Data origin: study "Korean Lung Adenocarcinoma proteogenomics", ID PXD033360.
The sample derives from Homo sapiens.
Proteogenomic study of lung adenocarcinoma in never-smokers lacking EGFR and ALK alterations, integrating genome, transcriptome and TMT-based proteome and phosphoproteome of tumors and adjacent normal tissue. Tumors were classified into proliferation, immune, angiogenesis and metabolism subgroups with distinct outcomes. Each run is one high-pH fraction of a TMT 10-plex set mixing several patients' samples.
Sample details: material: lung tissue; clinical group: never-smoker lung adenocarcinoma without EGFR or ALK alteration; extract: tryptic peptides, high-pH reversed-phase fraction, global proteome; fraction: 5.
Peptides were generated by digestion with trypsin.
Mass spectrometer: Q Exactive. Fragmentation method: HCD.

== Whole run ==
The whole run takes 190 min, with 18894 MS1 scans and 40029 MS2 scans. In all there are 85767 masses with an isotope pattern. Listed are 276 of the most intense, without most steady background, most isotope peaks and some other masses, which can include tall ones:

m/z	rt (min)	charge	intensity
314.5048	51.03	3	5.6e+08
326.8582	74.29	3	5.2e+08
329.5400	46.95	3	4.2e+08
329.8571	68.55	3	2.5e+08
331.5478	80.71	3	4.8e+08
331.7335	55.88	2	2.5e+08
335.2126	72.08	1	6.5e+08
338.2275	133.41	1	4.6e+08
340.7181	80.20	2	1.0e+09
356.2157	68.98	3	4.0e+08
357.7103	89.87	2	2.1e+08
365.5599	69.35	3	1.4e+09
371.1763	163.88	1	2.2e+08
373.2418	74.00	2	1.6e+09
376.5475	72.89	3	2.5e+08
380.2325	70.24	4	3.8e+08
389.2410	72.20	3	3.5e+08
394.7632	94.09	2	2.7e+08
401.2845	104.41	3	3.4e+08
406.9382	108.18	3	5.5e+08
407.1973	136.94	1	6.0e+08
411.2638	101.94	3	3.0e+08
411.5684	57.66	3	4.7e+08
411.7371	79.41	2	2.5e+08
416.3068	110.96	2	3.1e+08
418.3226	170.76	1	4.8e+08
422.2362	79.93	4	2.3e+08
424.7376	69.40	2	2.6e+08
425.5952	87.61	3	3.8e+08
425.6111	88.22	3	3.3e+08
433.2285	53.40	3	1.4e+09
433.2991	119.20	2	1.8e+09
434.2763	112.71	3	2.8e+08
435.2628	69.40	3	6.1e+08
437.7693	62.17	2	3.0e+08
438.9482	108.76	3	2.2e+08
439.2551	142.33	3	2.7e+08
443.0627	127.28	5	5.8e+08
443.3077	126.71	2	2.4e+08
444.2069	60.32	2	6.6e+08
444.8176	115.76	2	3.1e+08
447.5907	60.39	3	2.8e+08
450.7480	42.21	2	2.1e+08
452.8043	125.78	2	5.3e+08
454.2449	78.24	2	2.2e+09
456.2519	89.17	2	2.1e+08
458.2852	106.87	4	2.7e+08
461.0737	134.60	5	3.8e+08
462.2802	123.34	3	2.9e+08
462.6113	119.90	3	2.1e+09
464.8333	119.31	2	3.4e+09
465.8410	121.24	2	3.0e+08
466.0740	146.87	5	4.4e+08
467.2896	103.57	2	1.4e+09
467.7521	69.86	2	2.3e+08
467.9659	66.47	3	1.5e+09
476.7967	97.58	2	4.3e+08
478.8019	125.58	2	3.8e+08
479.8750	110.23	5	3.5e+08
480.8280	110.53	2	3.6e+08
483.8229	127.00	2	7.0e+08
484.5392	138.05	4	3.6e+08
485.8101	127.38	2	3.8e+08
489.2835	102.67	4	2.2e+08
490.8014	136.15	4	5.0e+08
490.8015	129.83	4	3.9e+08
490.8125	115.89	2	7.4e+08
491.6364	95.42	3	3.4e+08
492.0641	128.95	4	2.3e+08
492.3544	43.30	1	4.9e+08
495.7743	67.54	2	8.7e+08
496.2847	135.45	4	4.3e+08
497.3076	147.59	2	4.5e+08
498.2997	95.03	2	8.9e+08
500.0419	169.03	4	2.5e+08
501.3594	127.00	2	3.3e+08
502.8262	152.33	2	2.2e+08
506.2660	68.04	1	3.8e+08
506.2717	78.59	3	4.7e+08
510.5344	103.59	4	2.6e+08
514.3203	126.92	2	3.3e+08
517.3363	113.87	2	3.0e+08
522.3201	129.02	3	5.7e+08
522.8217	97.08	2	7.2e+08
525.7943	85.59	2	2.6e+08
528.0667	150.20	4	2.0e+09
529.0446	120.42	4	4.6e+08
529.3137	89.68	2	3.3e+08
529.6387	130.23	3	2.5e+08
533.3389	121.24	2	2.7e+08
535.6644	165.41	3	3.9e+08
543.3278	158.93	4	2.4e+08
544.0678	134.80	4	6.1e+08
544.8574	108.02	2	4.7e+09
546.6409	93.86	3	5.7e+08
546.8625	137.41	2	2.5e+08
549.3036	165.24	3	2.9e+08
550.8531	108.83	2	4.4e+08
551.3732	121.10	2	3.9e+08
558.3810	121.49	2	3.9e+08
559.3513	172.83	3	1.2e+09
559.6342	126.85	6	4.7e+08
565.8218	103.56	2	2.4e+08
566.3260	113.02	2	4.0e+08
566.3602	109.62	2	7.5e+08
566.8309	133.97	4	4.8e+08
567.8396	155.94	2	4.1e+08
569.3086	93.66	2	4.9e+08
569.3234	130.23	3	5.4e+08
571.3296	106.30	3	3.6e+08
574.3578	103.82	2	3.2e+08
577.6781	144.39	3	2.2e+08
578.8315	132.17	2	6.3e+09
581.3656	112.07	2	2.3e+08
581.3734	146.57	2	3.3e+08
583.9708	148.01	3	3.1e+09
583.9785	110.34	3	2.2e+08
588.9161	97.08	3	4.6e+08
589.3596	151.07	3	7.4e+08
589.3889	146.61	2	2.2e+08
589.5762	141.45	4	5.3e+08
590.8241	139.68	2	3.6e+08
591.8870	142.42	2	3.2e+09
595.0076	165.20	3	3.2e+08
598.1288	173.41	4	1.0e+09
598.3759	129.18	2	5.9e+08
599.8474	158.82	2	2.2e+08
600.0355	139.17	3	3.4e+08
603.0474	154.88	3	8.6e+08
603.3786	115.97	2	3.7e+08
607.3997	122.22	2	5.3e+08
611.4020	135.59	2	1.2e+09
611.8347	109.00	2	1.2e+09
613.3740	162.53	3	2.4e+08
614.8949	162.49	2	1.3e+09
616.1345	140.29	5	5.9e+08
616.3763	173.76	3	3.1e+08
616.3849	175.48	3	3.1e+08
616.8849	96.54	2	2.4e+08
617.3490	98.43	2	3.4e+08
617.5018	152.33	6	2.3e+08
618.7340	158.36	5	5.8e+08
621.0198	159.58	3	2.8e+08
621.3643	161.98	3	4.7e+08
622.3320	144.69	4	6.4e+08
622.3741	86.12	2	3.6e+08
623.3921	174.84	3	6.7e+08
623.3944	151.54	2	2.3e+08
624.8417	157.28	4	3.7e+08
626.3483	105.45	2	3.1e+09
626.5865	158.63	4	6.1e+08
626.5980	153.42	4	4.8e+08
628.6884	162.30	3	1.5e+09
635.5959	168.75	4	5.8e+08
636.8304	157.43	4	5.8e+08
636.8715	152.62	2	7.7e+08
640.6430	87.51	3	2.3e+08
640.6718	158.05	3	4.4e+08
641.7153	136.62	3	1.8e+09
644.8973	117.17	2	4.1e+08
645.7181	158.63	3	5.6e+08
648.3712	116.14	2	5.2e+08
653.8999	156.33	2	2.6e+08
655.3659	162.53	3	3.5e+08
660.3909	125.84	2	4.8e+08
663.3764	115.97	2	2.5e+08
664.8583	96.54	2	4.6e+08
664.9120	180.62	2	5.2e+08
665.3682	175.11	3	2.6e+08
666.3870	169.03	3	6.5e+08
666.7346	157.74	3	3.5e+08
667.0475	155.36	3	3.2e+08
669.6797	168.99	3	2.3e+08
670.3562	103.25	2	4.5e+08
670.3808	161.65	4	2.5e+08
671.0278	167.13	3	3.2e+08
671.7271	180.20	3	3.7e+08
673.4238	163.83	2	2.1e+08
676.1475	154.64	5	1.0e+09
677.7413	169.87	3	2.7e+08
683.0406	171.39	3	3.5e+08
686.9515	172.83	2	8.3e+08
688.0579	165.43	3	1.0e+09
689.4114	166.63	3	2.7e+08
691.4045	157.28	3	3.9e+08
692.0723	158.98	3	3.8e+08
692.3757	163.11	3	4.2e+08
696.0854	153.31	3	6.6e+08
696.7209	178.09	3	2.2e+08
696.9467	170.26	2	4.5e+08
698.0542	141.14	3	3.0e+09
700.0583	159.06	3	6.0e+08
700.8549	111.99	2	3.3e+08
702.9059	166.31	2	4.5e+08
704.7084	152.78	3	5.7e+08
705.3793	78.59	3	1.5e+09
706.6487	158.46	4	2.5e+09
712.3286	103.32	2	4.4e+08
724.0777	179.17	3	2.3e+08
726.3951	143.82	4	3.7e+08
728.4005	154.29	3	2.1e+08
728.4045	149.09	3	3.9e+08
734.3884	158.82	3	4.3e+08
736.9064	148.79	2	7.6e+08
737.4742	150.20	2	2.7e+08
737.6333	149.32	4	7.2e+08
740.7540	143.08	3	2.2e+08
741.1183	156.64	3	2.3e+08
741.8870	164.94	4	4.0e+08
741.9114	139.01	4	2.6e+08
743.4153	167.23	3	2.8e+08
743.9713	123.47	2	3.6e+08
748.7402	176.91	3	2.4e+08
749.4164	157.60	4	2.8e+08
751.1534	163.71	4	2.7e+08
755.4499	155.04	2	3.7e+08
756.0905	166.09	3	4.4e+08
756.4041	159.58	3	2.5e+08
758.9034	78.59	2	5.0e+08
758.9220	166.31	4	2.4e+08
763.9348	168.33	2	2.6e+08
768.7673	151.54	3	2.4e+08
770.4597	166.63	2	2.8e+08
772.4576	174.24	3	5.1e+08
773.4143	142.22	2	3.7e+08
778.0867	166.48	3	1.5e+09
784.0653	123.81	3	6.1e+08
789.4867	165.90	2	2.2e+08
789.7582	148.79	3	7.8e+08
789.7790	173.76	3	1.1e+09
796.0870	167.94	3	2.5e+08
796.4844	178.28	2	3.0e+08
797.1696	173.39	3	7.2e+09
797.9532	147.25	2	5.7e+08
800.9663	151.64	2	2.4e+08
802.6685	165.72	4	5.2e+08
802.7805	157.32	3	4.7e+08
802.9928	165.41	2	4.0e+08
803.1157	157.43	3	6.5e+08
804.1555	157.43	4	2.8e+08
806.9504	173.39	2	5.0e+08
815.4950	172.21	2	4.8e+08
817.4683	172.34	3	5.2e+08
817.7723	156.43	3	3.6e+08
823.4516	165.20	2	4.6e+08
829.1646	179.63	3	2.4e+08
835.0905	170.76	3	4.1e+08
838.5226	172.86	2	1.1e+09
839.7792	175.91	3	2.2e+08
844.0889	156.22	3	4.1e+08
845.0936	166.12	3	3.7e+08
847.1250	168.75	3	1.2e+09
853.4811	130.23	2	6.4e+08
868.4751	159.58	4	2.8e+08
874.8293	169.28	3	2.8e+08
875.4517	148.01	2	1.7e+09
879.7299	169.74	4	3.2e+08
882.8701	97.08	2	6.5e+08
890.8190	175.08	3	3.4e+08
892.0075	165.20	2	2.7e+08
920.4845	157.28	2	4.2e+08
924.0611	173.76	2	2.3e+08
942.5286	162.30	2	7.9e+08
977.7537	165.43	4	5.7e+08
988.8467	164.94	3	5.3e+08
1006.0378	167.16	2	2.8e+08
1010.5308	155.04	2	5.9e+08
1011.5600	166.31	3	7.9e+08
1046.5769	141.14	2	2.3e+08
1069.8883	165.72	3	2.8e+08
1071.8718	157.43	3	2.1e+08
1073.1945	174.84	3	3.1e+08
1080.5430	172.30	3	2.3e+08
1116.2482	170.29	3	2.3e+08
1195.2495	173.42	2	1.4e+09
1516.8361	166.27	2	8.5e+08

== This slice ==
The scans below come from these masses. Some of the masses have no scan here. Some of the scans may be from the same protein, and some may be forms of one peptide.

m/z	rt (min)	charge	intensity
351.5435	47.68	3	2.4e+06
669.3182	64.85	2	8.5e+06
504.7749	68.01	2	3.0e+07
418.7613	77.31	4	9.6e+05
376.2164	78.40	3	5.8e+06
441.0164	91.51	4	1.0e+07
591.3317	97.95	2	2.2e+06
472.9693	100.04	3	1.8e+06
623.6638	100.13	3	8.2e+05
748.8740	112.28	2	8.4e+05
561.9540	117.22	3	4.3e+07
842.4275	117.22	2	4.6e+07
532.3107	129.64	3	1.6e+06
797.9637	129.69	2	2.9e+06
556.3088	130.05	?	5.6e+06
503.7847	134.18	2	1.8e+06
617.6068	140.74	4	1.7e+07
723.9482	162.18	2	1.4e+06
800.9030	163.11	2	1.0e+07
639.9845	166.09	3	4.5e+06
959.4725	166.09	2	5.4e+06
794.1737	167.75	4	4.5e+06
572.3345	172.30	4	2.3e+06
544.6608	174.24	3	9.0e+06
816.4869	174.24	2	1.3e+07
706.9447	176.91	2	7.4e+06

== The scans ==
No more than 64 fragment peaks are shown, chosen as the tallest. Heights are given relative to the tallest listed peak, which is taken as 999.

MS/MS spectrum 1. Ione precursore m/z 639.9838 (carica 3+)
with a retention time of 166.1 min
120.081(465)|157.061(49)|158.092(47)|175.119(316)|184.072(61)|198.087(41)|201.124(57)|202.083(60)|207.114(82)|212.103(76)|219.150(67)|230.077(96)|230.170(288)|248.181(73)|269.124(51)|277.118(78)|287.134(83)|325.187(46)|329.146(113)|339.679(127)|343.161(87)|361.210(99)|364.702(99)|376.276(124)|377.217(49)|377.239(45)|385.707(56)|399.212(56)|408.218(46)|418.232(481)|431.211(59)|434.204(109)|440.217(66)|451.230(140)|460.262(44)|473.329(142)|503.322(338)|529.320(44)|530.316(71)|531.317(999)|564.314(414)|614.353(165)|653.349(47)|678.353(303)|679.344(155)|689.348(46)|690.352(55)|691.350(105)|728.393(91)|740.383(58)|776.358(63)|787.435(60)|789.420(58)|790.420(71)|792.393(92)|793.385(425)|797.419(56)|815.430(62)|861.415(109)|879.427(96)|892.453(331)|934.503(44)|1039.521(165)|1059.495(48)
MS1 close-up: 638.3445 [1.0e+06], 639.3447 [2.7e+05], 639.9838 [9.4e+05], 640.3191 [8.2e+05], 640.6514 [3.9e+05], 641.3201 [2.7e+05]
Fragment assignments: 175.119 = y1, 451.230 = y3, 564.314 = y4, 679.344 = y5, 793.385 = y6, 892.453 = y7, 1039.521 = y8, 361.210 = b1, 418.232 = b2, 531.317 = b3, 678.353 = b4, 792.393 = b5, 879.427 = b6, 158.092 = y1-NH3, 287.134 = y2-NH3, 434.204 = y3-NH3, 776.358 = y6-NH3, 614.353 = b4-CH4SO, 728.393 = b5-CH4SO, 815.430 = b6-CH4SO, 861.415 = b6-H2O, 503.322 = a3, 184.072 = int NS-H2O, 202.083 = int NS, 230.077 = int ND, 277.118 = int FE, 329.146 = int VND, 343.161 = int NDI, 120.081 = imm F, 230.170 = cleaved tag
Putative peptide: (tmt)-MGIM(ox)NSFVNDIFER (99%)
Protein: Histone H2B type 1-D (H2BC5, P58876) (or a close relative)

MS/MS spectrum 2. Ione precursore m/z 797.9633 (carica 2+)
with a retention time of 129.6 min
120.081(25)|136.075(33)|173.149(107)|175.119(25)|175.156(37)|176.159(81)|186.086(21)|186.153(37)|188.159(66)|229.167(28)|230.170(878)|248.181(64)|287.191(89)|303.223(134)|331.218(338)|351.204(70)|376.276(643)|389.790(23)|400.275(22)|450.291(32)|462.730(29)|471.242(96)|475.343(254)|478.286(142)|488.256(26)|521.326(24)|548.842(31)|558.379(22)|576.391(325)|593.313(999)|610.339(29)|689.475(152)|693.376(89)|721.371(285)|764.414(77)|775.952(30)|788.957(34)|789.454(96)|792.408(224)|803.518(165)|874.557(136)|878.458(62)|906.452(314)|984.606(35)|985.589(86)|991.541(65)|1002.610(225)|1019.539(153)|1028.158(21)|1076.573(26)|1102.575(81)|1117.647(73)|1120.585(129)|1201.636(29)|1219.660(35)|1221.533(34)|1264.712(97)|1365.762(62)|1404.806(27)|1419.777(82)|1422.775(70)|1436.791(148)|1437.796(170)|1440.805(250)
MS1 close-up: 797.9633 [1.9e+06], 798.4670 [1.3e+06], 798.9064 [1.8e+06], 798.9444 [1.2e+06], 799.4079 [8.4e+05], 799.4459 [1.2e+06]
Fragment assignments: 376.276 = y1, 475.343 = y2, 576.391 = y3, 689.475 = y4, 803.518 = y5, 874.557 = y6, 1002.610 = y7, 1117.647 = y8, 1264.712 = y9, 331.218 = b1, 478.286 = b2, 593.313 = b3, 721.371 = b4, 792.408 = b5, 906.452 = b6, 1019.539 = b7, 1120.585 = b8, 1219.660 = b9, 558.379 = y3-H2O, 984.606 = y7-H2O, 985.589 = y7-NH3, 1102.575 = b8-H2O, 1201.636 = b9-H2O, 303.223 = a1, 450.291 = a2, 693.376 = a4, 764.414 = a5, 878.458 = a6, 991.541 = a7, 788.957 = precursor-H2O^2, 789.454 = precursor-NH3^2, 186.086 = int AN, 120.081 = imm F, 230.170 = cleaved tag
Putative peptide: (tmt)-TFDQANLTVK(tmt) (99%)
Protein: Galectin-1 (LGALS1, P09382)

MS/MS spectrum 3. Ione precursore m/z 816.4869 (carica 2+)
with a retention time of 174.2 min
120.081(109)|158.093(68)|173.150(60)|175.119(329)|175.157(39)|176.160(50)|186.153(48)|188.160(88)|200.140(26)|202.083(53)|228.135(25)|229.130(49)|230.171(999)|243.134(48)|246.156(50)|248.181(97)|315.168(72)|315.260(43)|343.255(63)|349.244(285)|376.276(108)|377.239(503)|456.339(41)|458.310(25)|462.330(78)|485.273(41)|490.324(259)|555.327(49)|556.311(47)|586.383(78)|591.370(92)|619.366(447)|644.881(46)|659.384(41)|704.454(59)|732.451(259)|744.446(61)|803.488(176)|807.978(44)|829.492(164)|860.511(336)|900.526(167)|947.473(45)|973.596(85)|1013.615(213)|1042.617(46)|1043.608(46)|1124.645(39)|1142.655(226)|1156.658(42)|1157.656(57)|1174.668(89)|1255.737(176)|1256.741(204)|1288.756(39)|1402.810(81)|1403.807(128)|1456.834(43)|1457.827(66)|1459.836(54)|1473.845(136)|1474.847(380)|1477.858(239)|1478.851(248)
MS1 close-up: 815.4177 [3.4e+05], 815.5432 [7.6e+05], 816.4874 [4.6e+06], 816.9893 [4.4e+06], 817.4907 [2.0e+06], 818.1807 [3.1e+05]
Fragment assignments: 175.119 = y1, 246.156 = y2, 458.310 = y4, 659.384 = y6, 829.492 = y8, 900.526 = y9, 1013.615 = y10, 1142.655 = y11, 1255.737 = y12, 377.239 = b1, 490.324 = b2, 619.366 = b3, 732.451 = b4, 803.488 = b5, 860.511 = b6, 973.596 = b7, 1174.668 = b9, 158.093 = y1-NH3, 229.130 = y2-NH3, 555.327 = y5-NH3, 1124.645 = y11-H2O, 1042.617 = b8-H2O, 1156.658 = b9-H2O, 349.244 = a1, 462.330 = a2, 591.370 = a3, 704.454 = a4, 807.978 = precursor-NH3^2, 200.140 = int NL-CO, 202.083 = int SN, 228.135 = int NL, 243.134 = int LE, 315.168 = int LSN, 120.081 = imm F, 230.171 = cleaved tag, 1157.656 = b9-H2O 13C, 1256.741 = y12 13C
Putative peptide: (tmt)-FLELAGLSNLVAR (99%)
Protein: Lysosomal cobalamin transporter ABCD4 (ABCD4, O14678)

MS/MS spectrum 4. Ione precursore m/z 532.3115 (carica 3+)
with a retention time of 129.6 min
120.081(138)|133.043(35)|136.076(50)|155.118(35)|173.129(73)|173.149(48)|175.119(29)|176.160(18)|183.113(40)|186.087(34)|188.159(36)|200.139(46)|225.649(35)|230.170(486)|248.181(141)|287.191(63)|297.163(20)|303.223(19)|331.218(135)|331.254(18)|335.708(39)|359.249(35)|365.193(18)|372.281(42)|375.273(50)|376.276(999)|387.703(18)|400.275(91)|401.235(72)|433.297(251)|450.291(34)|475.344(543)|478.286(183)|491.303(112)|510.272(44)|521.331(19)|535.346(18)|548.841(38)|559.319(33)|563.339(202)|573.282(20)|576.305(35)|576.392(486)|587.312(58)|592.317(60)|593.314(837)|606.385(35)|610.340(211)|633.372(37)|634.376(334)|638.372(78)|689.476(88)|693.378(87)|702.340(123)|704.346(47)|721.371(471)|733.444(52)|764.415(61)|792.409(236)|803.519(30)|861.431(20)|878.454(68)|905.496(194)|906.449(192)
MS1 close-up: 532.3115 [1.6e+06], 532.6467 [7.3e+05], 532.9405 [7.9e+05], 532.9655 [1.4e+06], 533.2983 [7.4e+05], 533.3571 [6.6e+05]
Same neutral mass as scan 2, at another charge and at about the same time. The peaks in common include scan 2's b4, b5, b6, y1, y2, y3, y4 and y5.
Fragment assignments: 376.276 = y1, 475.344 = y2, 576.392 = y3, 689.476 = y4, 803.519 = y5, 559.319 = y8^2, 331.218 = b1, 478.286 = b2, 593.314 = b3, 721.371 = b4, 792.409 = b5, 906.449 = b6, 359.249 = y1-NH3, 704.346 = b4-NH3, 303.223 = a1, 450.291 = a2, 693.378 = a4, 764.415 = a5, 878.454 = a6, 186.087 = int AN, 120.081 = imm F, 230.170 = cleaved tag
Putative peptide: (tmt)-TFDQANLTVK(tmt) (99%)
Protein: Galectin-1 (LGALS1, P09382)

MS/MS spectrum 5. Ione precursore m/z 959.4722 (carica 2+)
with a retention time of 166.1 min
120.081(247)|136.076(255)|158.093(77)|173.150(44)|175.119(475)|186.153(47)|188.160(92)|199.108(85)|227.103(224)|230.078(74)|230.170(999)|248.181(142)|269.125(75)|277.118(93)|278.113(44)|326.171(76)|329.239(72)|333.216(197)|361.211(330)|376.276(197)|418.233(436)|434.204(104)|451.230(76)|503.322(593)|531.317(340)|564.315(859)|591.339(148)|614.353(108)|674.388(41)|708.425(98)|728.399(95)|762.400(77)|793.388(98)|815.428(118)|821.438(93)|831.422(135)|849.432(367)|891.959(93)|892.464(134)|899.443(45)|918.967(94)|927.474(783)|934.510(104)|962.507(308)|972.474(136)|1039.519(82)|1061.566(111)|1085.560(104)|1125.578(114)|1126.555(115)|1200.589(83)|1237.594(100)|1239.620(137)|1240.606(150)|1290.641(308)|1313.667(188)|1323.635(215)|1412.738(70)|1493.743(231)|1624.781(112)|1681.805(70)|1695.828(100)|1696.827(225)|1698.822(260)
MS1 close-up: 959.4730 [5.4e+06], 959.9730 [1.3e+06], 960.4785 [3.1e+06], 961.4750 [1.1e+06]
The same neutral mass as scan 1, in a different charge state and at about the same time. Recurring here: scan 1's b1, b2, b3, y1, y3, y4, y6 and y8.
Fragment assignments: 175.119 = y1, 451.230 = y3, 564.315 = y4, 793.388 = y6, 1039.519 = y8, 1126.555 = y9, 1240.606 = y10, 361.211 = b1, 418.233 = b2, 531.317 = b3, 1239.620 = b9, 158.093 = y1-NH3, 434.204 = y3-NH3, 1323.635 = y11-CH4SO, 1493.743 = y13-CH4SO, 614.353 = b4-CH4SO, 728.399 = b5-CH4SO, 815.428 = b6-CH4SO, 1061.566 = b8-CH4SO, 1290.641 = b10-CH4SO, 333.216 = a1, 503.322 = a3, 927.474 = precursor-CH4SO^2, 120.081 = imm F, 230.170 = cleaved tag
Putative peptide: (tmt)-MGIM(ox)NSFVNDIFER (99%)
Protein: Histone H2B type 1-D (H2BC5, P58876) (or a close relative)

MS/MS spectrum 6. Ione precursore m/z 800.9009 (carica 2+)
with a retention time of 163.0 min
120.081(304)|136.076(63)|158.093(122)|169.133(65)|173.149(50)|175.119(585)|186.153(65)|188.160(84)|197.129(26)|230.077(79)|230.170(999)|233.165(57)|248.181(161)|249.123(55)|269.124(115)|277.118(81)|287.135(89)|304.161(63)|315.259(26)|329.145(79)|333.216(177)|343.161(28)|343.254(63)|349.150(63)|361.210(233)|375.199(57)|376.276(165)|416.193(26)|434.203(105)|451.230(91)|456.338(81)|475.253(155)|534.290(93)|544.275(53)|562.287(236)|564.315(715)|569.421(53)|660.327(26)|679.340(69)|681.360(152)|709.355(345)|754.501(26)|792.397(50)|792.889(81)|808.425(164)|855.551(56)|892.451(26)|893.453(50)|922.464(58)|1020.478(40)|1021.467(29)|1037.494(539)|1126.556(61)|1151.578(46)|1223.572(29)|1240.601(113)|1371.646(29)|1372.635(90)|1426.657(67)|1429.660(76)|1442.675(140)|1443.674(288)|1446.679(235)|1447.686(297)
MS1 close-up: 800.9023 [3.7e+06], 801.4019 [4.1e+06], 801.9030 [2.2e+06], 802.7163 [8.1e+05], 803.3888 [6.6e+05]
Against scan 1, the neutral mass is about 317.14 Da lighter. Recurring here: scan 1's b1, y1, y3, y4, y5 and y7. Moved by the same mass: scan 1's b5 to 475.253 (b2 here), b6 to 562.287 (b3 here).
Fragment assignments: 175.119 = y1, 304.161 = y2, 451.230 = y3, 564.315 = y4, 679.340 = y5, 892.451 = y7, 1126.556 = y9, 1240.601 = y10, 361.210 = b1, 475.253 = b2, 562.287 = b3, 709.355 = b4, 808.425 = b5, 922.464 = b6, 1037.494 = b7, 158.093 = y1-NH3, 287.135 = y2-NH3, 434.203 = y3-NH3, 1223.572 = y10-NH3, 544.275 = b3-H2O, 333.216 = a1, 534.290 = a3, 681.360 = a4, 792.397 = precursor-NH3^2, 230.077 = int ND, 249.123 = int FE-CO, 277.118 = int FE, 329.145 = int VND, 343.161 = int NDI, 349.150 = int NSF, 120.081 = imm F, 230.170 = cleaved tag
Putative peptide: (tmt)-MNSFVNDIFER (99%)
Protein: Histone H2B type 1-D (H2BC5, P58876) (or a close relative)

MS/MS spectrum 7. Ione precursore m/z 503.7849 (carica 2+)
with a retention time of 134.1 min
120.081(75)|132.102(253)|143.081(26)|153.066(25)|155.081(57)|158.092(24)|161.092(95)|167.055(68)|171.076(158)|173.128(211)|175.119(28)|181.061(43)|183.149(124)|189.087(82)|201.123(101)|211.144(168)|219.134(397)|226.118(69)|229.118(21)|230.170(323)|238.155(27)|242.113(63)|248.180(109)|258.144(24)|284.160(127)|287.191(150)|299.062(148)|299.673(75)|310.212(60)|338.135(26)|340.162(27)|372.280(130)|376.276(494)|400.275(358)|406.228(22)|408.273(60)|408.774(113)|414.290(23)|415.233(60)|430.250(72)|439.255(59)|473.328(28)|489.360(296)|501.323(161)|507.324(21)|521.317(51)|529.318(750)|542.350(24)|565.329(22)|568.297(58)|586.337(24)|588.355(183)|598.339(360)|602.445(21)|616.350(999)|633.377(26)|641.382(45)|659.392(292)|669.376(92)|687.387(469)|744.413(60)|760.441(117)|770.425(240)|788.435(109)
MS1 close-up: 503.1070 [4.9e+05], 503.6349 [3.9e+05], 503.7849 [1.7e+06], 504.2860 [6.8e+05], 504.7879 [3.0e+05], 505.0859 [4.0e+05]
Fragment assignments: 132.102 = y1, 219.134 = y2, 287.191 = b1, 400.275 = b2, 529.318 = b3, 616.350 = b4, 687.387 = b5, 788.435 = b6, 201.123 = y2-H2O, 598.339 = b4-H2O, 669.376 = b5-H2O, 770.425 = b6-H2O, 372.280 = a2, 501.323 = a3, 588.355 = a4, 659.392 = a5, 760.441 = a6, 161.092 = int TS-CO, 171.076 = int TS-H2O, 189.087 = int TS, 230.170 = cleaved tag
Putative peptide: (tmt)-GLESATSL (99%)
Protein: Ribonuclease H2 subunit A (RNASEH2A, O75792)

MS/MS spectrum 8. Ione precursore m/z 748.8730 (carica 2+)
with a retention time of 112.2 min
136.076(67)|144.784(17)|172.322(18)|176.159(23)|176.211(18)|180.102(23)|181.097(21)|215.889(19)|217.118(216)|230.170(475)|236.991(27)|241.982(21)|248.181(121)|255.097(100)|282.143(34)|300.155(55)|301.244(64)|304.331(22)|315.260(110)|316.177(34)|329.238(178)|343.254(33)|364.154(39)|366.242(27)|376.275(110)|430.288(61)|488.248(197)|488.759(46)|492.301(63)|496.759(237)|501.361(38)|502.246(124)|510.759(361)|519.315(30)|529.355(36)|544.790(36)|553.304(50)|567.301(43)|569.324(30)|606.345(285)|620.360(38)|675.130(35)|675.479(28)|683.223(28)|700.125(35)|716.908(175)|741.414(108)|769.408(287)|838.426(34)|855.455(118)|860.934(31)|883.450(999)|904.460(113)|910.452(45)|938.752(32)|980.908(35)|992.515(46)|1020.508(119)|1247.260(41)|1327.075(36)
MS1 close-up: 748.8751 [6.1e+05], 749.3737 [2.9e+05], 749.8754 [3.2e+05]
Fragment assignments: 217.118 = y2, 364.154 = y3, 329.238 = b1, 492.301 = b2, 606.345 = b3, 769.408 = b4, 883.450 = b5, 1020.508 = b6, 510.759 = b6^2, 567.301 = b7^2, 300.155 = y3-CH4SO, 502.246 = b6-NH3^2, 301.244 = a1, 741.414 = a4, 855.455 = a5, 992.515 = a6, 136.076 = imm Y, 230.170 = cleaved tag
Putative peptide: (tmt)-VYNYNHLM(ox)PT (99%)
Protein: Large ribosomal subunit protein eL27 (RPL27, P61353)

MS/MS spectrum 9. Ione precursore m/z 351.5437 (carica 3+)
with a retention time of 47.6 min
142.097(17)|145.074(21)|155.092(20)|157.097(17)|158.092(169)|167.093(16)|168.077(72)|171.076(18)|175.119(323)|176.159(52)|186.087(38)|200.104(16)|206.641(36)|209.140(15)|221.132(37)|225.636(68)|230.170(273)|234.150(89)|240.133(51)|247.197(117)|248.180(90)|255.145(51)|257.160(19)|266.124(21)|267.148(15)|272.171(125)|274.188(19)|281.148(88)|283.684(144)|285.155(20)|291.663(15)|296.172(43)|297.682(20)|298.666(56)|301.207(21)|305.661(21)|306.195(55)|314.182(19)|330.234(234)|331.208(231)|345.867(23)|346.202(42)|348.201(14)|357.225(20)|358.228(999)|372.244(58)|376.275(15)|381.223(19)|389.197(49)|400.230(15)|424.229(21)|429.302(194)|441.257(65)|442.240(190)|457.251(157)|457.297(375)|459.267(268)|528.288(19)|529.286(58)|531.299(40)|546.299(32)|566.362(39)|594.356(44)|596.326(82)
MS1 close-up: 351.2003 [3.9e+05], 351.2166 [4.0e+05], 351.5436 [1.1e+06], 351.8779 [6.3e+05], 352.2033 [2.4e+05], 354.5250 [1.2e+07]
Fragment assignments: 175.119 = y1, 274.188 = y2, 331.208 = y3, 459.267 = y4, 596.326 = y5, 298.666 = y5^2, 348.201 = y6^2, 358.228 = b1, 457.297 = b2, 594.356 = b3, 297.682 = b3^2, 158.092 = y1-NH3, 257.160 = y2-NH3, 314.182 = y3-NH3, 441.257 = y4-H2O, 442.240 = y4-NH3, 330.234 = a1, 429.302 = a2, 566.362 = a3, 345.867 = precursor-NH3^3, 157.097 = int GV, 186.087 = int QG, 266.124 = int HQ, 285.155 = int QGV, 230.170 = cleaved tag
Putative peptide: (tmt)-QVHQGVR (99%)
Protein: Carboxypeptidase D (CPD, O75976)

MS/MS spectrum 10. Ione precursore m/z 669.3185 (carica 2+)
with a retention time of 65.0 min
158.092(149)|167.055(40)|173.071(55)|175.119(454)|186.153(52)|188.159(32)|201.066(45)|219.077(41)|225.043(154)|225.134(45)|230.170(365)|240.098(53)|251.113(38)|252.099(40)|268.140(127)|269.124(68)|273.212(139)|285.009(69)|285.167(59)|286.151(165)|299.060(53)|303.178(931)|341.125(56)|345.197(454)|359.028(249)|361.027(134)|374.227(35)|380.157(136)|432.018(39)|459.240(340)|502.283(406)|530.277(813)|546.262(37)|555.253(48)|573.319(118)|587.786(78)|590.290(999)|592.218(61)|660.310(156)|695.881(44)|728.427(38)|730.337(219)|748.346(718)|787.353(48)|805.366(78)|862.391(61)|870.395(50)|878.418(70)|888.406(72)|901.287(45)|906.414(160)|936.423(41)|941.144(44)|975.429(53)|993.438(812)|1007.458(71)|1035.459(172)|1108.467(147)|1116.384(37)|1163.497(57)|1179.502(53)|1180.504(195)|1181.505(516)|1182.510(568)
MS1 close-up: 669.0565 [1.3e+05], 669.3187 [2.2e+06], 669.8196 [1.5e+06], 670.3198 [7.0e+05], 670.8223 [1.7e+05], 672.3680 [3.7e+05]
Fragment assignments: 175.119 = y1, 303.178 = y2, 590.290 = y5, 936.423 = y8, 993.438 = y9, 345.197 = b1, 459.240 = b3, 530.277 = b4, 748.346 = b5, 805.366 = b6, 906.414 = b7, 1035.459 = b8, 158.092 = y1-NH3, 285.167 = y2-H2O, 286.151 = y2-NH3, 975.429 = y9-H2O, 730.337 = b5-H2O, 787.353 = b6-H2O, 888.406 = b7-H2O, 374.227 = a2, 502.283 = a4, 878.418 = a7, 1007.458 = a8, 660.310 = precursor-H2O^2, 230.170 = cleaved tag
Putative peptide: (tmt)-DGGAW(diox)GTEQR (90%)
Protein: Galectin-1 (LGALS1, P09382)

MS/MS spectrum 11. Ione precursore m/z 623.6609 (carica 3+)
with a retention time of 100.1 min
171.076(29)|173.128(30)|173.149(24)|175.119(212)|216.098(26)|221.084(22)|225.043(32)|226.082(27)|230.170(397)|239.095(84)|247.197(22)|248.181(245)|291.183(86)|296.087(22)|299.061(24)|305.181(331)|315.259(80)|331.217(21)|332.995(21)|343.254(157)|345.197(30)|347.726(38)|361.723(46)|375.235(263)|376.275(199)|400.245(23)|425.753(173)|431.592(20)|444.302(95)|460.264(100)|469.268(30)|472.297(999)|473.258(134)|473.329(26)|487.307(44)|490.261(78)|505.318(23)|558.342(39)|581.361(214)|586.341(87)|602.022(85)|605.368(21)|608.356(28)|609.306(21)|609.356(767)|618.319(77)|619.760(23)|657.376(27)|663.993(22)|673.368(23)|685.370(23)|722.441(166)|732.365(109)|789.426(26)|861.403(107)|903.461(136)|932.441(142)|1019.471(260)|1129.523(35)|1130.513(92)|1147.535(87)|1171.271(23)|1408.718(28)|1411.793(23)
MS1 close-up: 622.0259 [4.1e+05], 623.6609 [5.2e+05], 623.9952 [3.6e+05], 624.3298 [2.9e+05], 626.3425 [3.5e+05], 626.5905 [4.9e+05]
Fragment assignments: 175.119 = y1, 375.235 = y3, 490.261 = y4, 618.319 = y5, 732.365 = y6, 861.403 = y7, 932.441 = y8, 1019.471 = y9, 1147.535 = y10, 343.254 = b1, 472.297 = b2, 609.356 = b3, 305.181 = b3^2, 722.441 = b4, 361.723 = b4^2, 425.753 = b5^2, 469.268 = b6^2, 1129.523 = y10-H2O, 1130.513 = y10-NH3, 460.264 = b6-H2O^2, 315.259 = a1, 444.302 = a2, 581.361 = a3, 216.098 = int QS, 230.170 = cleaved tag
Putative peptide: (tmt)-LEHLQSAENQDSLR (99%)
Protein: Stonin-1 (STON1, Q9Y6Q2)

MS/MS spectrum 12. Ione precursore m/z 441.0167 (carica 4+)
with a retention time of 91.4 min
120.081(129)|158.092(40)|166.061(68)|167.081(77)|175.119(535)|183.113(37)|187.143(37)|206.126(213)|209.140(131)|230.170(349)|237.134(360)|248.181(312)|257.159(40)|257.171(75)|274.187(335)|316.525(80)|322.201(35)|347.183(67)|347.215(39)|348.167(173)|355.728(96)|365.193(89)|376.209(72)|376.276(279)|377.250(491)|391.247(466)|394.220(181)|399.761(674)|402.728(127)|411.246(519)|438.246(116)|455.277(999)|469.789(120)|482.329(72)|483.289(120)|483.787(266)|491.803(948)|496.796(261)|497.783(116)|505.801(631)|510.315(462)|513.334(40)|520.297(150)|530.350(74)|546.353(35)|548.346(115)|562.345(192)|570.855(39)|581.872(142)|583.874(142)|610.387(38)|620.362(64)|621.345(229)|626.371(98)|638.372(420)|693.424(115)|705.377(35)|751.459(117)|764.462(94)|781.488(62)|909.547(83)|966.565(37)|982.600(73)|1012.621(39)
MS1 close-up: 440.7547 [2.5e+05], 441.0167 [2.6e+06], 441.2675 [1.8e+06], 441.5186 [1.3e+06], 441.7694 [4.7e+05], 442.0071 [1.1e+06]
Fragment assignments: 175.119 = y1, 274.187 = y2, 411.246 = y3, 206.126 = y3^2, 510.315 = y4, 638.372 = y5, 751.459 = y6, 355.728 = b5^2, 781.488 = b6, 391.247 = b6^2, 909.547 = b7, 455.277 = b7^2, 505.801 = b8^2, 562.345 = b9^2, 626.371 = b10^2, 158.092 = y1-NH3, 257.159 = y2-NH3, 394.220 = y3-NH3, 621.345 = y5-NH3, 482.329 = b2-NH3, 693.424 = b5-NH3, 347.215 = b5-NH3^2, 764.462 = b6-NH3, 496.796 = b8-H2O^2, 209.140 = int VH-CO, 237.134 = int VH, 365.193 = int QVH, 230.170 = cleaved tag
Putative peptide: (tmt)-LRPGGAQTLQVHVR (99%)
Protein: Integrin beta-6 (ITGB6, P18564)

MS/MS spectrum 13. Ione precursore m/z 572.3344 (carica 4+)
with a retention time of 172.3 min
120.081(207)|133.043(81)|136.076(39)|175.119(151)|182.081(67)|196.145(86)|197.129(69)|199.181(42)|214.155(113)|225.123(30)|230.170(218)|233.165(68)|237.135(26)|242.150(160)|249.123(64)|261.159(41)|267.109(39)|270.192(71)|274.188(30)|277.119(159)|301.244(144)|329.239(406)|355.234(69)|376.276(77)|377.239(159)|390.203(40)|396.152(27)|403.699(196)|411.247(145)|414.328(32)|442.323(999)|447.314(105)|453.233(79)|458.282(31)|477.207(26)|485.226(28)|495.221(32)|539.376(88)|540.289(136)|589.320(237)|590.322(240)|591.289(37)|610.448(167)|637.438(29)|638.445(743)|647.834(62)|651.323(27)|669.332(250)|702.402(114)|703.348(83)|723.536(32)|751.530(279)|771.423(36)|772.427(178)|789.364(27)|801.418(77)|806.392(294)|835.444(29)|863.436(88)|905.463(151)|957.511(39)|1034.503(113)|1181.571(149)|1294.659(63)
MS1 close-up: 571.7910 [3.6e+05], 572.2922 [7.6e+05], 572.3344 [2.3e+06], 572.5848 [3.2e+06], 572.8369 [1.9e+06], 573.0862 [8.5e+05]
Fragment assignments: 175.119 = y1, 274.188 = y2, 411.247 = y3, 540.289 = y4, 669.332 = y5, 806.392 = y6, 403.699 = y6^2, 905.463 = y7, 453.233 = y7^2, 1034.503 = y8, 1181.571 = y9, 591.289 = y9^2, 1294.659 = y10, 647.834 = y10^2, 329.239 = b1, 442.323 = b2, 539.376 = b3, 638.445 = b4, 751.530 = b5, 651.323 = y5-H2O, 789.364 = y6-NH3, 703.348 = y11-NH3^2, 301.244 = a1, 414.328 = a2, 610.448 = a4, 723.536 = a5, 197.129 = int PV, 214.155 = int LQ-CO, 233.165 = int LF-CO, 237.135 = int VH, 242.150 = int LQ, 249.123 = int FE-CO, 261.159 = int LF, 267.109 = int HE, 277.119 = int FE, 355.234 = int LLQ, 390.203 = int LFE, 396.152 = int HEE, 495.221 = int EVHE, 120.081 = imm F, 230.170 = cleaved tag
Putative peptide: (tmt)-VIPVLLQLFEVHEEHVR (99%)
Protein: Protein-associating with the carboxyl-terminal domain of ezrin (SCYL3, Q8IZE3)

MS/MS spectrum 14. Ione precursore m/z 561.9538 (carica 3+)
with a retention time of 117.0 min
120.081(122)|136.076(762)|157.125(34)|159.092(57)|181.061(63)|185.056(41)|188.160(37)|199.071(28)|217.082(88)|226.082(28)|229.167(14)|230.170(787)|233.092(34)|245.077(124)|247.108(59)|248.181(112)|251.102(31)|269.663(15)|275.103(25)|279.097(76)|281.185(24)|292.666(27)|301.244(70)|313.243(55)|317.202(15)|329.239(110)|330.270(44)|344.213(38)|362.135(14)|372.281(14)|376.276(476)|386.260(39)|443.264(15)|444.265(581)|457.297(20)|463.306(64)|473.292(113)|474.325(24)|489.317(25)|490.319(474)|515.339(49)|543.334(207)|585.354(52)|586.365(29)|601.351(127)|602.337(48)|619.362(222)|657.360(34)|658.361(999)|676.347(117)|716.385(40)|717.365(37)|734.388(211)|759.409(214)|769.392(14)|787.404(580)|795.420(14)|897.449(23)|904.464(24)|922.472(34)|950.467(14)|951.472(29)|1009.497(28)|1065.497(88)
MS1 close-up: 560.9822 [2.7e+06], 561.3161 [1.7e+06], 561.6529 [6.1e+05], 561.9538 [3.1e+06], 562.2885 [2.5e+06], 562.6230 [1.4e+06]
Fragment assignments: 376.276 = y1, 490.319 = y2, 619.362 = y3, 734.388 = y4, 897.449 = y5, 329.239 = b1, 444.265 = b2, 543.334 = b3, 658.361 = b4, 787.404 = b5, 950.467 = b6, 1065.497 = b7, 473.292 = y2-NH3, 601.351 = y3-H2O, 602.337 = y3-NH3, 717.365 = y4-NH3, 769.392 = b5-H2O, 301.244 = a1, 515.339 = a3, 759.409 = a5, 922.472 = a6, 217.082 = int DE-CO, 245.077 = int DE, 251.102 = int YD-CO, 279.097 = int YD, 136.076 = imm Y, 230.170 = cleaved tag
Putative peptide: (tmt)-VDVDEYDENK(tmt) (99%)
Protein: Actin-related protein 2/3 complex subunit 5 (ARPC5, O15511)

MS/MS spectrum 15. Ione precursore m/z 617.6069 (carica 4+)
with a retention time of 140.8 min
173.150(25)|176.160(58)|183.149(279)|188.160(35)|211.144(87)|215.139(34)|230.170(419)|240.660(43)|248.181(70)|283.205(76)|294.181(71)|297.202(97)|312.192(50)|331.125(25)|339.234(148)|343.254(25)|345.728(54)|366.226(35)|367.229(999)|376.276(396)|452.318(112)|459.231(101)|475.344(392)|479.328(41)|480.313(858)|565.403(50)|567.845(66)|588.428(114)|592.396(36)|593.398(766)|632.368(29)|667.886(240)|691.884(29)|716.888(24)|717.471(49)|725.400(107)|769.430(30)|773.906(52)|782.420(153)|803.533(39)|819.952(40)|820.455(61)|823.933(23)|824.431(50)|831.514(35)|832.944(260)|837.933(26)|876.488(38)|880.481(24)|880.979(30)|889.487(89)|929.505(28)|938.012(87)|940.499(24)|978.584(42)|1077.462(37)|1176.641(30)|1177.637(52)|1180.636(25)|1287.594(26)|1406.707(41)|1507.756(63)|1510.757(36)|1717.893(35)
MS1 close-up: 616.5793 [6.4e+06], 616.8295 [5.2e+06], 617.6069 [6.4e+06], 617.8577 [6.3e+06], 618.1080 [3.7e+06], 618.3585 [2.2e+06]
Fragment assignments: 376.276 = y1, 475.344 = y2, 588.428 = y3, 717.471 = y4, 831.514 = y5, 978.584 = y6, 567.845 = y7^2, 632.368 = y8^2, 667.886 = y9^2, 725.400 = y10^2, 782.420 = y11^2, 832.944 = y12^2, 889.487 = y13^2, 938.012 = y14^2, 367.229 = b1, 480.313 = b2, 240.660 = b2^2, 593.398 = b3, 297.202 = b3^2, 345.728 = b4^2, 803.533 = b5, 940.499 = b14^2, 716.888 = y10-NH3^2, 773.906 = y11-NH3^2, 823.933 = y12-H2O^2, 824.431 = y12-NH3^2, 880.481 = y13-H2O^2, 880.979 = y13-NH3^2, 929.505 = y14-NH3^2, 339.234 = a1, 452.318 = a2, 565.403 = a3, 183.149 = int LP-CO, 211.144 = int LP, 215.139 = int LT, 294.181 = int PLT-H2O, 312.192 = int PLT, 331.125 = int TND, 230.170 = cleaved tag
Putative peptide: (tmt)-HILPLTNDAERFNEIVK(tmt) (99%)
Protein: Integrin beta-6 (ITGB6, P18564)

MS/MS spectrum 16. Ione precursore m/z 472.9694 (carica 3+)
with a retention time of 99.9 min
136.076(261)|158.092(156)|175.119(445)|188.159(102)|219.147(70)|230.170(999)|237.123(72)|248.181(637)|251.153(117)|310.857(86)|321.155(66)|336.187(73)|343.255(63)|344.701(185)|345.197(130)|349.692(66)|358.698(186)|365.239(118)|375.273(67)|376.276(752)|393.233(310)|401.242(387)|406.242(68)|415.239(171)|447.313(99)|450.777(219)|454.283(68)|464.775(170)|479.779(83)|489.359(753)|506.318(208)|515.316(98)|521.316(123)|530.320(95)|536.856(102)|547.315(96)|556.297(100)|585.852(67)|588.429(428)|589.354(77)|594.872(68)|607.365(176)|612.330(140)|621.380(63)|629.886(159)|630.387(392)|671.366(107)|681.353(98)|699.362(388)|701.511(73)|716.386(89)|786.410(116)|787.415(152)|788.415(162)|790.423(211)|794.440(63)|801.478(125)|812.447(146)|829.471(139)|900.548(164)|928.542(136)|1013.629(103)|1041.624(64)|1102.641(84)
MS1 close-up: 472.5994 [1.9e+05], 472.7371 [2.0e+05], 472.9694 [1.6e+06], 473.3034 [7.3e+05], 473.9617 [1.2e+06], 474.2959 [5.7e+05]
Fragment assignments: 376.276 = y1, 489.359 = y2, 588.429 = y3, 701.511 = y4, 536.856 = y8^2, 345.197 = b1, 251.153 = b2^2, 716.386 = b5, 358.698 = b5^2, 829.471 = b6, 415.239 = b6^2, 928.542 = b7, 464.775 = b7^2, 1041.624 = b8, 521.316 = b8^2, 612.330 = b4-NH3, 699.362 = b5-NH3, 349.692 = b5-H2O^2, 812.447 = b6-NH3, 801.478 = a6, 900.548 = a7, 1013.629 = a8, 230.170 = cleaved tag
Putative peptide: (tmt)-DRAGSIVLK(tmt) (99%)
Protein: Actin-related protein 2/3 complex subunit 5 (ARPC5, O15511)

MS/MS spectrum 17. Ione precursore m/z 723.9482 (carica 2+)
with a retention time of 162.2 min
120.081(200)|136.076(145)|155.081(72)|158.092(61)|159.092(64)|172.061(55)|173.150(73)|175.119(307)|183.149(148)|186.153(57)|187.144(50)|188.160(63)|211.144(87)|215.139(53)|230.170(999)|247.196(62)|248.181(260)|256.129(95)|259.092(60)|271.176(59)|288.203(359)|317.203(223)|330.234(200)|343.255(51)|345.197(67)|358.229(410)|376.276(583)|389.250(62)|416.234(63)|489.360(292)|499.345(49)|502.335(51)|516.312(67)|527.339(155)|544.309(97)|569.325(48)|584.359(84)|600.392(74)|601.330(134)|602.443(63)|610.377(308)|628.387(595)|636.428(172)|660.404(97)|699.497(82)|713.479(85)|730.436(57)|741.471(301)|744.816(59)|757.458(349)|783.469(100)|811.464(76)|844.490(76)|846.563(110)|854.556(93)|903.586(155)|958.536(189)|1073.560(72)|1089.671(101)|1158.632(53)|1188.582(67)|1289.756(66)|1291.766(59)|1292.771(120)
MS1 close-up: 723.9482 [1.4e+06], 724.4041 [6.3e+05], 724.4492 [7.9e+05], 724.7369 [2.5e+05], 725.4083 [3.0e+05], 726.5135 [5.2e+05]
Fragment assignments: 376.276 = y1, 489.360 = y2, 636.428 = y3, 846.563 = y5, 903.586 = y6, 1089.671 = y7, 358.229 = b1, 544.309 = b2, 601.330 = b3, 811.464 = b5, 958.536 = b6, 330.234 = a1, 516.312 = a2, 783.469 = a5, 120.081 = imm F, 159.092 = imm W, 230.170 = cleaved tag
Putative peptide: (tmt)-QWGPIFLK(tmt) (99%)
Protein: Stonin-1 (STON1, Q9Y6Q2)

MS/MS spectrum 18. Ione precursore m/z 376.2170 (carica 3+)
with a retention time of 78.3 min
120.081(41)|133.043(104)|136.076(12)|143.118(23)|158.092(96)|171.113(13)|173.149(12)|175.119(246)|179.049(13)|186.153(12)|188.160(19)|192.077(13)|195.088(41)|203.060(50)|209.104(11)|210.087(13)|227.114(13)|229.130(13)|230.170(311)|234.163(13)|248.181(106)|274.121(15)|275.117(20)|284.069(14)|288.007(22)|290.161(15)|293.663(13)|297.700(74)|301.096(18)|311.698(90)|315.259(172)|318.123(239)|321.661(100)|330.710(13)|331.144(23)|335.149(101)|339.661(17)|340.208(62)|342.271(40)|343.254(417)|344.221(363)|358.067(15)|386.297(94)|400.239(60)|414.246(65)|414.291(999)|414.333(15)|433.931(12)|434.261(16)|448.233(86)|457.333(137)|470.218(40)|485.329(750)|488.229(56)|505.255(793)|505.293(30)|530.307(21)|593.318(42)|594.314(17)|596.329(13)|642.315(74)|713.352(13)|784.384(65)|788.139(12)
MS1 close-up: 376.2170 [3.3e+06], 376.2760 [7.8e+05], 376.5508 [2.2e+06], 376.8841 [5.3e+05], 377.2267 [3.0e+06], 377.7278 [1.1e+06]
Fragment assignments: 175.119 = y1, 335.149 = y2, 448.233 = y3, 505.255 = y4, 642.315 = y5, 321.661 = y5^2, 713.352 = y6, 784.384 = y7, 343.254 = b1, 414.291 = b2, 485.329 = b3, 311.698 = b4^2, 340.208 = b5^2, 158.092 = y1-NH3, 318.123 = y2-NH3, 488.229 = y4-NH3, 315.259 = a1, 386.297 = a2, 457.333 = a3, 143.118 = int GL-CO, 171.113 = int GL, 195.088 = int HG, 209.104 = int AH, 274.121 = int LC(cam), 331.144 = int GLC(cam), 133.043 = imm C(cam), 230.170 = cleaved tag
Putative peptide: (tmt)-IAAHGLC(cam)R (99%)
Protein: Protein FAM91A1 (FAM91A1, Q658Y4)

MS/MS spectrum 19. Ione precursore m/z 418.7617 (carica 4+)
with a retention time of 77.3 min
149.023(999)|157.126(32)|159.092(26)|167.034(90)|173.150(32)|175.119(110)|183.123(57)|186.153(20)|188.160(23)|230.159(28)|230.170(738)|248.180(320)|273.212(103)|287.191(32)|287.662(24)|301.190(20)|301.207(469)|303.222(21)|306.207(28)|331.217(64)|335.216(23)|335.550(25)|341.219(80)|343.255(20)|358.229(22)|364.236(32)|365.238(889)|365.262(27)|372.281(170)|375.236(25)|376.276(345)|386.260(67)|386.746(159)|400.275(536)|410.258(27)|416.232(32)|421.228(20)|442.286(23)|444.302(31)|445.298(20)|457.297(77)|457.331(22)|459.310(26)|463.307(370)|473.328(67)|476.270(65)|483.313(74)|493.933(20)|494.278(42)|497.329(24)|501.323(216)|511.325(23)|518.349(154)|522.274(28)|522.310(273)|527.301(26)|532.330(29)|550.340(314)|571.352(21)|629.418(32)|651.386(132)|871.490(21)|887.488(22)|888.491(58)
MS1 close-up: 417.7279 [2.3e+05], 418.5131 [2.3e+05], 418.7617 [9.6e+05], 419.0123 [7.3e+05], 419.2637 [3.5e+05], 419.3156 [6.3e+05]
Fragment assignments: 376.276 = y1, 463.307 = y2, 550.340 = y3, 651.386 = y4, 301.207 = b1, 400.275 = b2, 501.323 = b3, 511.325 = b5^2, 445.298 = y2-H2O, 532.330 = y3-H2O, 483.313 = b3-H2O, 273.212 = a1, 372.281 = a2, 473.328 = a3, 230.170 = cleaved tag
Putative peptide: (tmt)-AVTK(tmt)YTSSK(tmt) (99%)
Protein: Histone H2B type 1-D (H2BC5, P58876) (or a close relative)

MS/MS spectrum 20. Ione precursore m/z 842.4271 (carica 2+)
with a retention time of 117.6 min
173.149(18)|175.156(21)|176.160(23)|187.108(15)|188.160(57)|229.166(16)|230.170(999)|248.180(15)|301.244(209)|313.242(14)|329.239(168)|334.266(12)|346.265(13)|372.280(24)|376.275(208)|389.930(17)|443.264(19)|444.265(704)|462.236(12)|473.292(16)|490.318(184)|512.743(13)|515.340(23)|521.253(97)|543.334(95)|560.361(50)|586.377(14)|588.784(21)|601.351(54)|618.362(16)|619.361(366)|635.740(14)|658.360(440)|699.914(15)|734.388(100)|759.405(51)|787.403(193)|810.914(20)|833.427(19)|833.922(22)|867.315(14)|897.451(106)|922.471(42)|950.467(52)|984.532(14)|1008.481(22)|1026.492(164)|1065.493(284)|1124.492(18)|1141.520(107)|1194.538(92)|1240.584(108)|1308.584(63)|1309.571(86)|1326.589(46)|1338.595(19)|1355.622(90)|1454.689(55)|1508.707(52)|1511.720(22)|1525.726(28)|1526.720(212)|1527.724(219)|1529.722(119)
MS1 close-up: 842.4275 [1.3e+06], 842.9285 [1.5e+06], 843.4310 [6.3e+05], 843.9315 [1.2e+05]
The same neutral mass as scan 14, at another charge. The peaks in common include that scan's b5, b6, b7, y1, y2, y3, y4 and y5.
Fragment assignments: 376.275 = y1, 490.318 = y2, 619.361 = y3, 734.388 = y4, 897.451 = y5, 1026.492 = y6, 1141.520 = y7, 1240.584 = y8, 1355.622 = y9, 329.239 = b1, 444.265 = b2, 543.334 = b3, 658.360 = b4, 787.403 = b5, 950.467 = b6, 1065.493 = b7, 1194.538 = b8, 1308.584 = b9, 473.292 = y2-NH3, 601.351 = y3-H2O, 1008.481 = y6-H2O, 1124.492 = y7-NH3, 1338.595 = y9-NH3, 301.244 = a1, 515.340 = a3, 759.405 = a5, 922.471 = a6, 833.427 = precursor-H2O^2, 230.170 = cleaved tag, 833.922 = precursor-H2O^2 13C
Putative peptide: (tmt)-VDVDEYDENK(tmt) (99%)
Protein: Actin-related protein 2/3 complex subunit 5 (ARPC5, O15511)

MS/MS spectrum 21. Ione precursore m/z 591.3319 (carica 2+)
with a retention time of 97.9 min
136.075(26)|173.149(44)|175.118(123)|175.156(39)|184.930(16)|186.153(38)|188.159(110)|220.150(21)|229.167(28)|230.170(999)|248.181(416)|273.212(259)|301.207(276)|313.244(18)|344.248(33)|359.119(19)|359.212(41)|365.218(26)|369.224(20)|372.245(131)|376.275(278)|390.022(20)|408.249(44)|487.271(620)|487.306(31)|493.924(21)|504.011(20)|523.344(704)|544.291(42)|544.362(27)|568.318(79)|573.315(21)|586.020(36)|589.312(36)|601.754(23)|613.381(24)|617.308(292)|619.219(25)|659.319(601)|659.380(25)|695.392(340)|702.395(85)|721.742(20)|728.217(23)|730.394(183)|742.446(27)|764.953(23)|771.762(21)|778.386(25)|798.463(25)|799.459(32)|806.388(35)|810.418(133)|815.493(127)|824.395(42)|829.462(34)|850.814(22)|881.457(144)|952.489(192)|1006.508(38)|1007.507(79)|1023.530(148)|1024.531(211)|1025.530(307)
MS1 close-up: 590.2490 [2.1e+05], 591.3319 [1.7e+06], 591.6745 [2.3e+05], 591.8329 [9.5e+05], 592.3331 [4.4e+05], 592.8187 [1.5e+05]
Fragment assignments: 376.275 = y1, 523.344 = y2, 695.392 = y4, 810.418 = y5, 881.457 = y6, 301.207 = b1, 372.245 = b2, 487.271 = b3, 544.291 = b4, 659.319 = b5, 806.388 = b6, 273.212 = a1, 344.248 = a2, 359.119 = int ADGD, 230.170 = cleaved tag
Putative peptide: (tmt)-AADGDFK(tmt) (99%)
Protein: Galectin-1 (LGALS1, P09382)

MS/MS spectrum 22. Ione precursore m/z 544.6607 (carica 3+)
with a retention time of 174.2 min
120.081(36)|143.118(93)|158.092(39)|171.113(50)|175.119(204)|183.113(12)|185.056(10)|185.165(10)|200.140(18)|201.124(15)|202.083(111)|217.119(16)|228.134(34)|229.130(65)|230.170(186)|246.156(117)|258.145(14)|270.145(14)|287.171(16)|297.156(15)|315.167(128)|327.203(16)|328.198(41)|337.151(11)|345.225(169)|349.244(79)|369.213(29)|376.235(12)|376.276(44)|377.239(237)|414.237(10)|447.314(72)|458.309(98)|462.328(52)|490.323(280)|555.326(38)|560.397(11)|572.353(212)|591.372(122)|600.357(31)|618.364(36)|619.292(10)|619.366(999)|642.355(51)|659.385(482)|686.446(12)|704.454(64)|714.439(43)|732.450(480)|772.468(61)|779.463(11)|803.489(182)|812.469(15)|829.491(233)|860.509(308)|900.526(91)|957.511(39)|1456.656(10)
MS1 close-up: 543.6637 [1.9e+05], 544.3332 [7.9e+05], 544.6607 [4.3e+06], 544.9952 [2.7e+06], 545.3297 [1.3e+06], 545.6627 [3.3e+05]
The same neutral mass as scan 3, in a different charge state and at about the same time. Recurring here: that scan's b5, b6, y1, y2, y4, y6, y8 and y9.
Fragment assignments: 175.119 = y1, 246.156 = y2, 345.225 = y3, 458.309 = y4, 572.353 = y5, 659.385 = y6, 772.468 = y7, 829.491 = y8, 900.526 = y9, 377.239 = b1, 490.323 = b2, 619.366 = b3, 732.450 = b4, 803.489 = b5, 860.509 = b6, 158.092 = y1-NH3, 229.130 = y2-NH3, 328.198 = y3-NH3, 555.326 = y5-NH3, 642.355 = y6-NH3, 812.469 = y8-NH3, 714.439 = b4-H2O, 349.244 = a1, 462.328 = a2, 591.372 = a3, 704.454 = a4, 143.118 = int GL-CO, 171.113 = int GL, 183.113 = int LS-H2O, 200.140 = int NL-CO, 201.124 = int LS, 202.083 = int SN, 228.134 = int NL, 258.145 = int GLS, 297.156 = int LSN-H2O, 315.167 = int LSN, 327.203 = int NLV, 414.237 = int SNLV, 120.081 = imm F, 230.170 = cleaved tag
Putative peptide: (tmt)-FLELAGLSNLVAR (99%)
Protein: Lysosomal cobalamin transporter ABCD4 (ABCD4, O14678)

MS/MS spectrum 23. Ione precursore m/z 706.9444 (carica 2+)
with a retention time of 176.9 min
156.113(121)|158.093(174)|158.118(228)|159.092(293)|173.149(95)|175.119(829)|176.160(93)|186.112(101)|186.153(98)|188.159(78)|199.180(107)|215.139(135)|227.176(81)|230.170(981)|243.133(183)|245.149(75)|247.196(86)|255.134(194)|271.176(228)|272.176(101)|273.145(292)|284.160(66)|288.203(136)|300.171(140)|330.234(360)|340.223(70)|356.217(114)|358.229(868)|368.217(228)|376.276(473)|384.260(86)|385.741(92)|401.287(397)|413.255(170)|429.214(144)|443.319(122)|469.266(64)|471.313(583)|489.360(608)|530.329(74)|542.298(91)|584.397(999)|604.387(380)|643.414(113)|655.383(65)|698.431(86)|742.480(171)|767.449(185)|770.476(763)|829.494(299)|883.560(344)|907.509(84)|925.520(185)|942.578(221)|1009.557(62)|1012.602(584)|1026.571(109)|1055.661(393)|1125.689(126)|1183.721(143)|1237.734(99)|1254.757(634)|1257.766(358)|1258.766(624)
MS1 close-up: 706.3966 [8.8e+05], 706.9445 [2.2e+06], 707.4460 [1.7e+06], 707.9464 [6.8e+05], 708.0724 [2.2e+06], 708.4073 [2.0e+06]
Fragment assignments: 175.119 = y1, 288.203 = y2, 401.287 = y3, 530.329 = y4, 643.414 = y5, 829.494 = y6, 942.578 = y7, 1055.661 = y8, 358.229 = b1, 471.313 = b2, 584.397 = b3, 770.476 = b4, 883.560 = b5, 1012.602 = b6, 1125.689 = b7, 158.093 = y1-NH3, 271.176 = y2-NH3, 384.260 = y3-NH3, 330.234 = a1, 443.319 = a2, 742.480 = a4, 698.431 = precursor-NH3^2, 199.180 = int LL-CO, 215.139 = int LE-CO, 227.176 = int LL, 243.133 = int LE, 272.176 = int LW-CO, 300.171 = int LW, 356.217 = int LEL, 413.255 = int LLW, 429.214 = int WLE, 542.298 = int LWLE, 159.092 = imm W, 230.170 = cleaved tag
Putative peptide: (tmt)-QLLWLELLR (99%)
Protein: Proline dehydrogenase 1, mitochondrial (PRODH, O43272)

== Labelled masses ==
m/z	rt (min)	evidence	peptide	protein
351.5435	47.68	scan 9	(tmt)-QVHQGVR	CPD
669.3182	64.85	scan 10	(tmt)-DGGAW(diox)GTEQR	LGALS1
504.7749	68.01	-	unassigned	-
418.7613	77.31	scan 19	(tmt)-AVTK(tmt)YTSSK(tmt)	H2BC5 (or a close relative)
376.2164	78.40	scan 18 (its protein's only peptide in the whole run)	(tmt)-IAAHGLC(cam)R	FAM91A1 (rests on one peptide)
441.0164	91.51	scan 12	(tmt)-LRPGGAQTLQVHVR	ITGB6
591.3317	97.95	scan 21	(tmt)-AADGDFK(tmt)	LGALS1
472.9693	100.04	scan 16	(tmt)-DRAGSIVLK(tmt)	ARPC5
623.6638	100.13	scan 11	(tmt)-LEHLQSAENQDSLR	STON1
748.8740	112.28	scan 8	(tmt)-VYNYNHLM(ox)PT	RPL27
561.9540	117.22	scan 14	(tmt)-VDVDEYDENK(tmt)	ARPC5
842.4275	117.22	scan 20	(tmt)-VDVDEYDENK(tmt)	ARPC5
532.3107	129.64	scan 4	(tmt)-TFDQANLTVK(tmt)	LGALS1
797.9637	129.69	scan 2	(tmt)-TFDQANLTVK(tmt)	LGALS1
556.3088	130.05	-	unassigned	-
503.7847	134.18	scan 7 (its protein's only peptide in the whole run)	(tmt)-GLESATSL	RNASEH2A (rests on one peptide)
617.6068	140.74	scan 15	(tmt)-HILPLTNDAERFNEIVK(tmt)	ITGB6
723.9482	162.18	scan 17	(tmt)-QWGPIFLK(tmt)	STON1
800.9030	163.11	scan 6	(tmt)-MNSFVNDIFER	H2BC5 (or a close relative)
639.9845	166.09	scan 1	(tmt)-MGIM(ox)NSFVNDIFER	H2BC5 (or a close relative)
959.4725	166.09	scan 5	(tmt)-MGIM(ox)NSFVNDIFER	H2BC5 (or a close relative)
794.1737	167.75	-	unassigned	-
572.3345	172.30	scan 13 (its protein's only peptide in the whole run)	(tmt)-VIPVLLQLFEVHEEHVR	SCYL3 (rests on one peptide)
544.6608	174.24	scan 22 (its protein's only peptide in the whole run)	(tmt)-FLELAGLSNLVAR	ABCD4 (rests on one peptide)
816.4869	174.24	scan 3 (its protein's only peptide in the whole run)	(tmt)-FLELAGLSNLVAR	ABCD4 (rests on one peptide)
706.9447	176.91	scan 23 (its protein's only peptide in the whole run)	(tmt)-QLLWLELLR	PRODH (rests on one peptide)

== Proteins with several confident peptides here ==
- Scans 1, 5, 6 and 19: 3 peptides of Histone H2B type 1-D (H2BC5, P58876). These scans cover residues 60-73 and 118-126 of its 126 residues. Each could also come from a close relative.
- Scans 2, 4, 10 and 21: 3 peptides of Galectin-1 (LGALS1, P09382). These scans cover residues 65-74, 91-100 and 122-128 of its 135 residues.
- Scans 11 and 17: 2 peptides of Stonin-1 (STON1, Q9Y6Q2). These scans cover residues 233-246 and 293-300 of its 735 residues.
- Scans 12 and 15: 2 peptides of Integrin beta-6 (ITGB6, P18564). These scans cover residues 113-126 and 212-228 of its 788 residues.
- Scans 14, 16 and 20: 2 peptides of Actin-related protein 2/3 complex subunit 5 (ARPC5, O15511). These scans cover residues 14-23 and 73-81 of its 151 residues.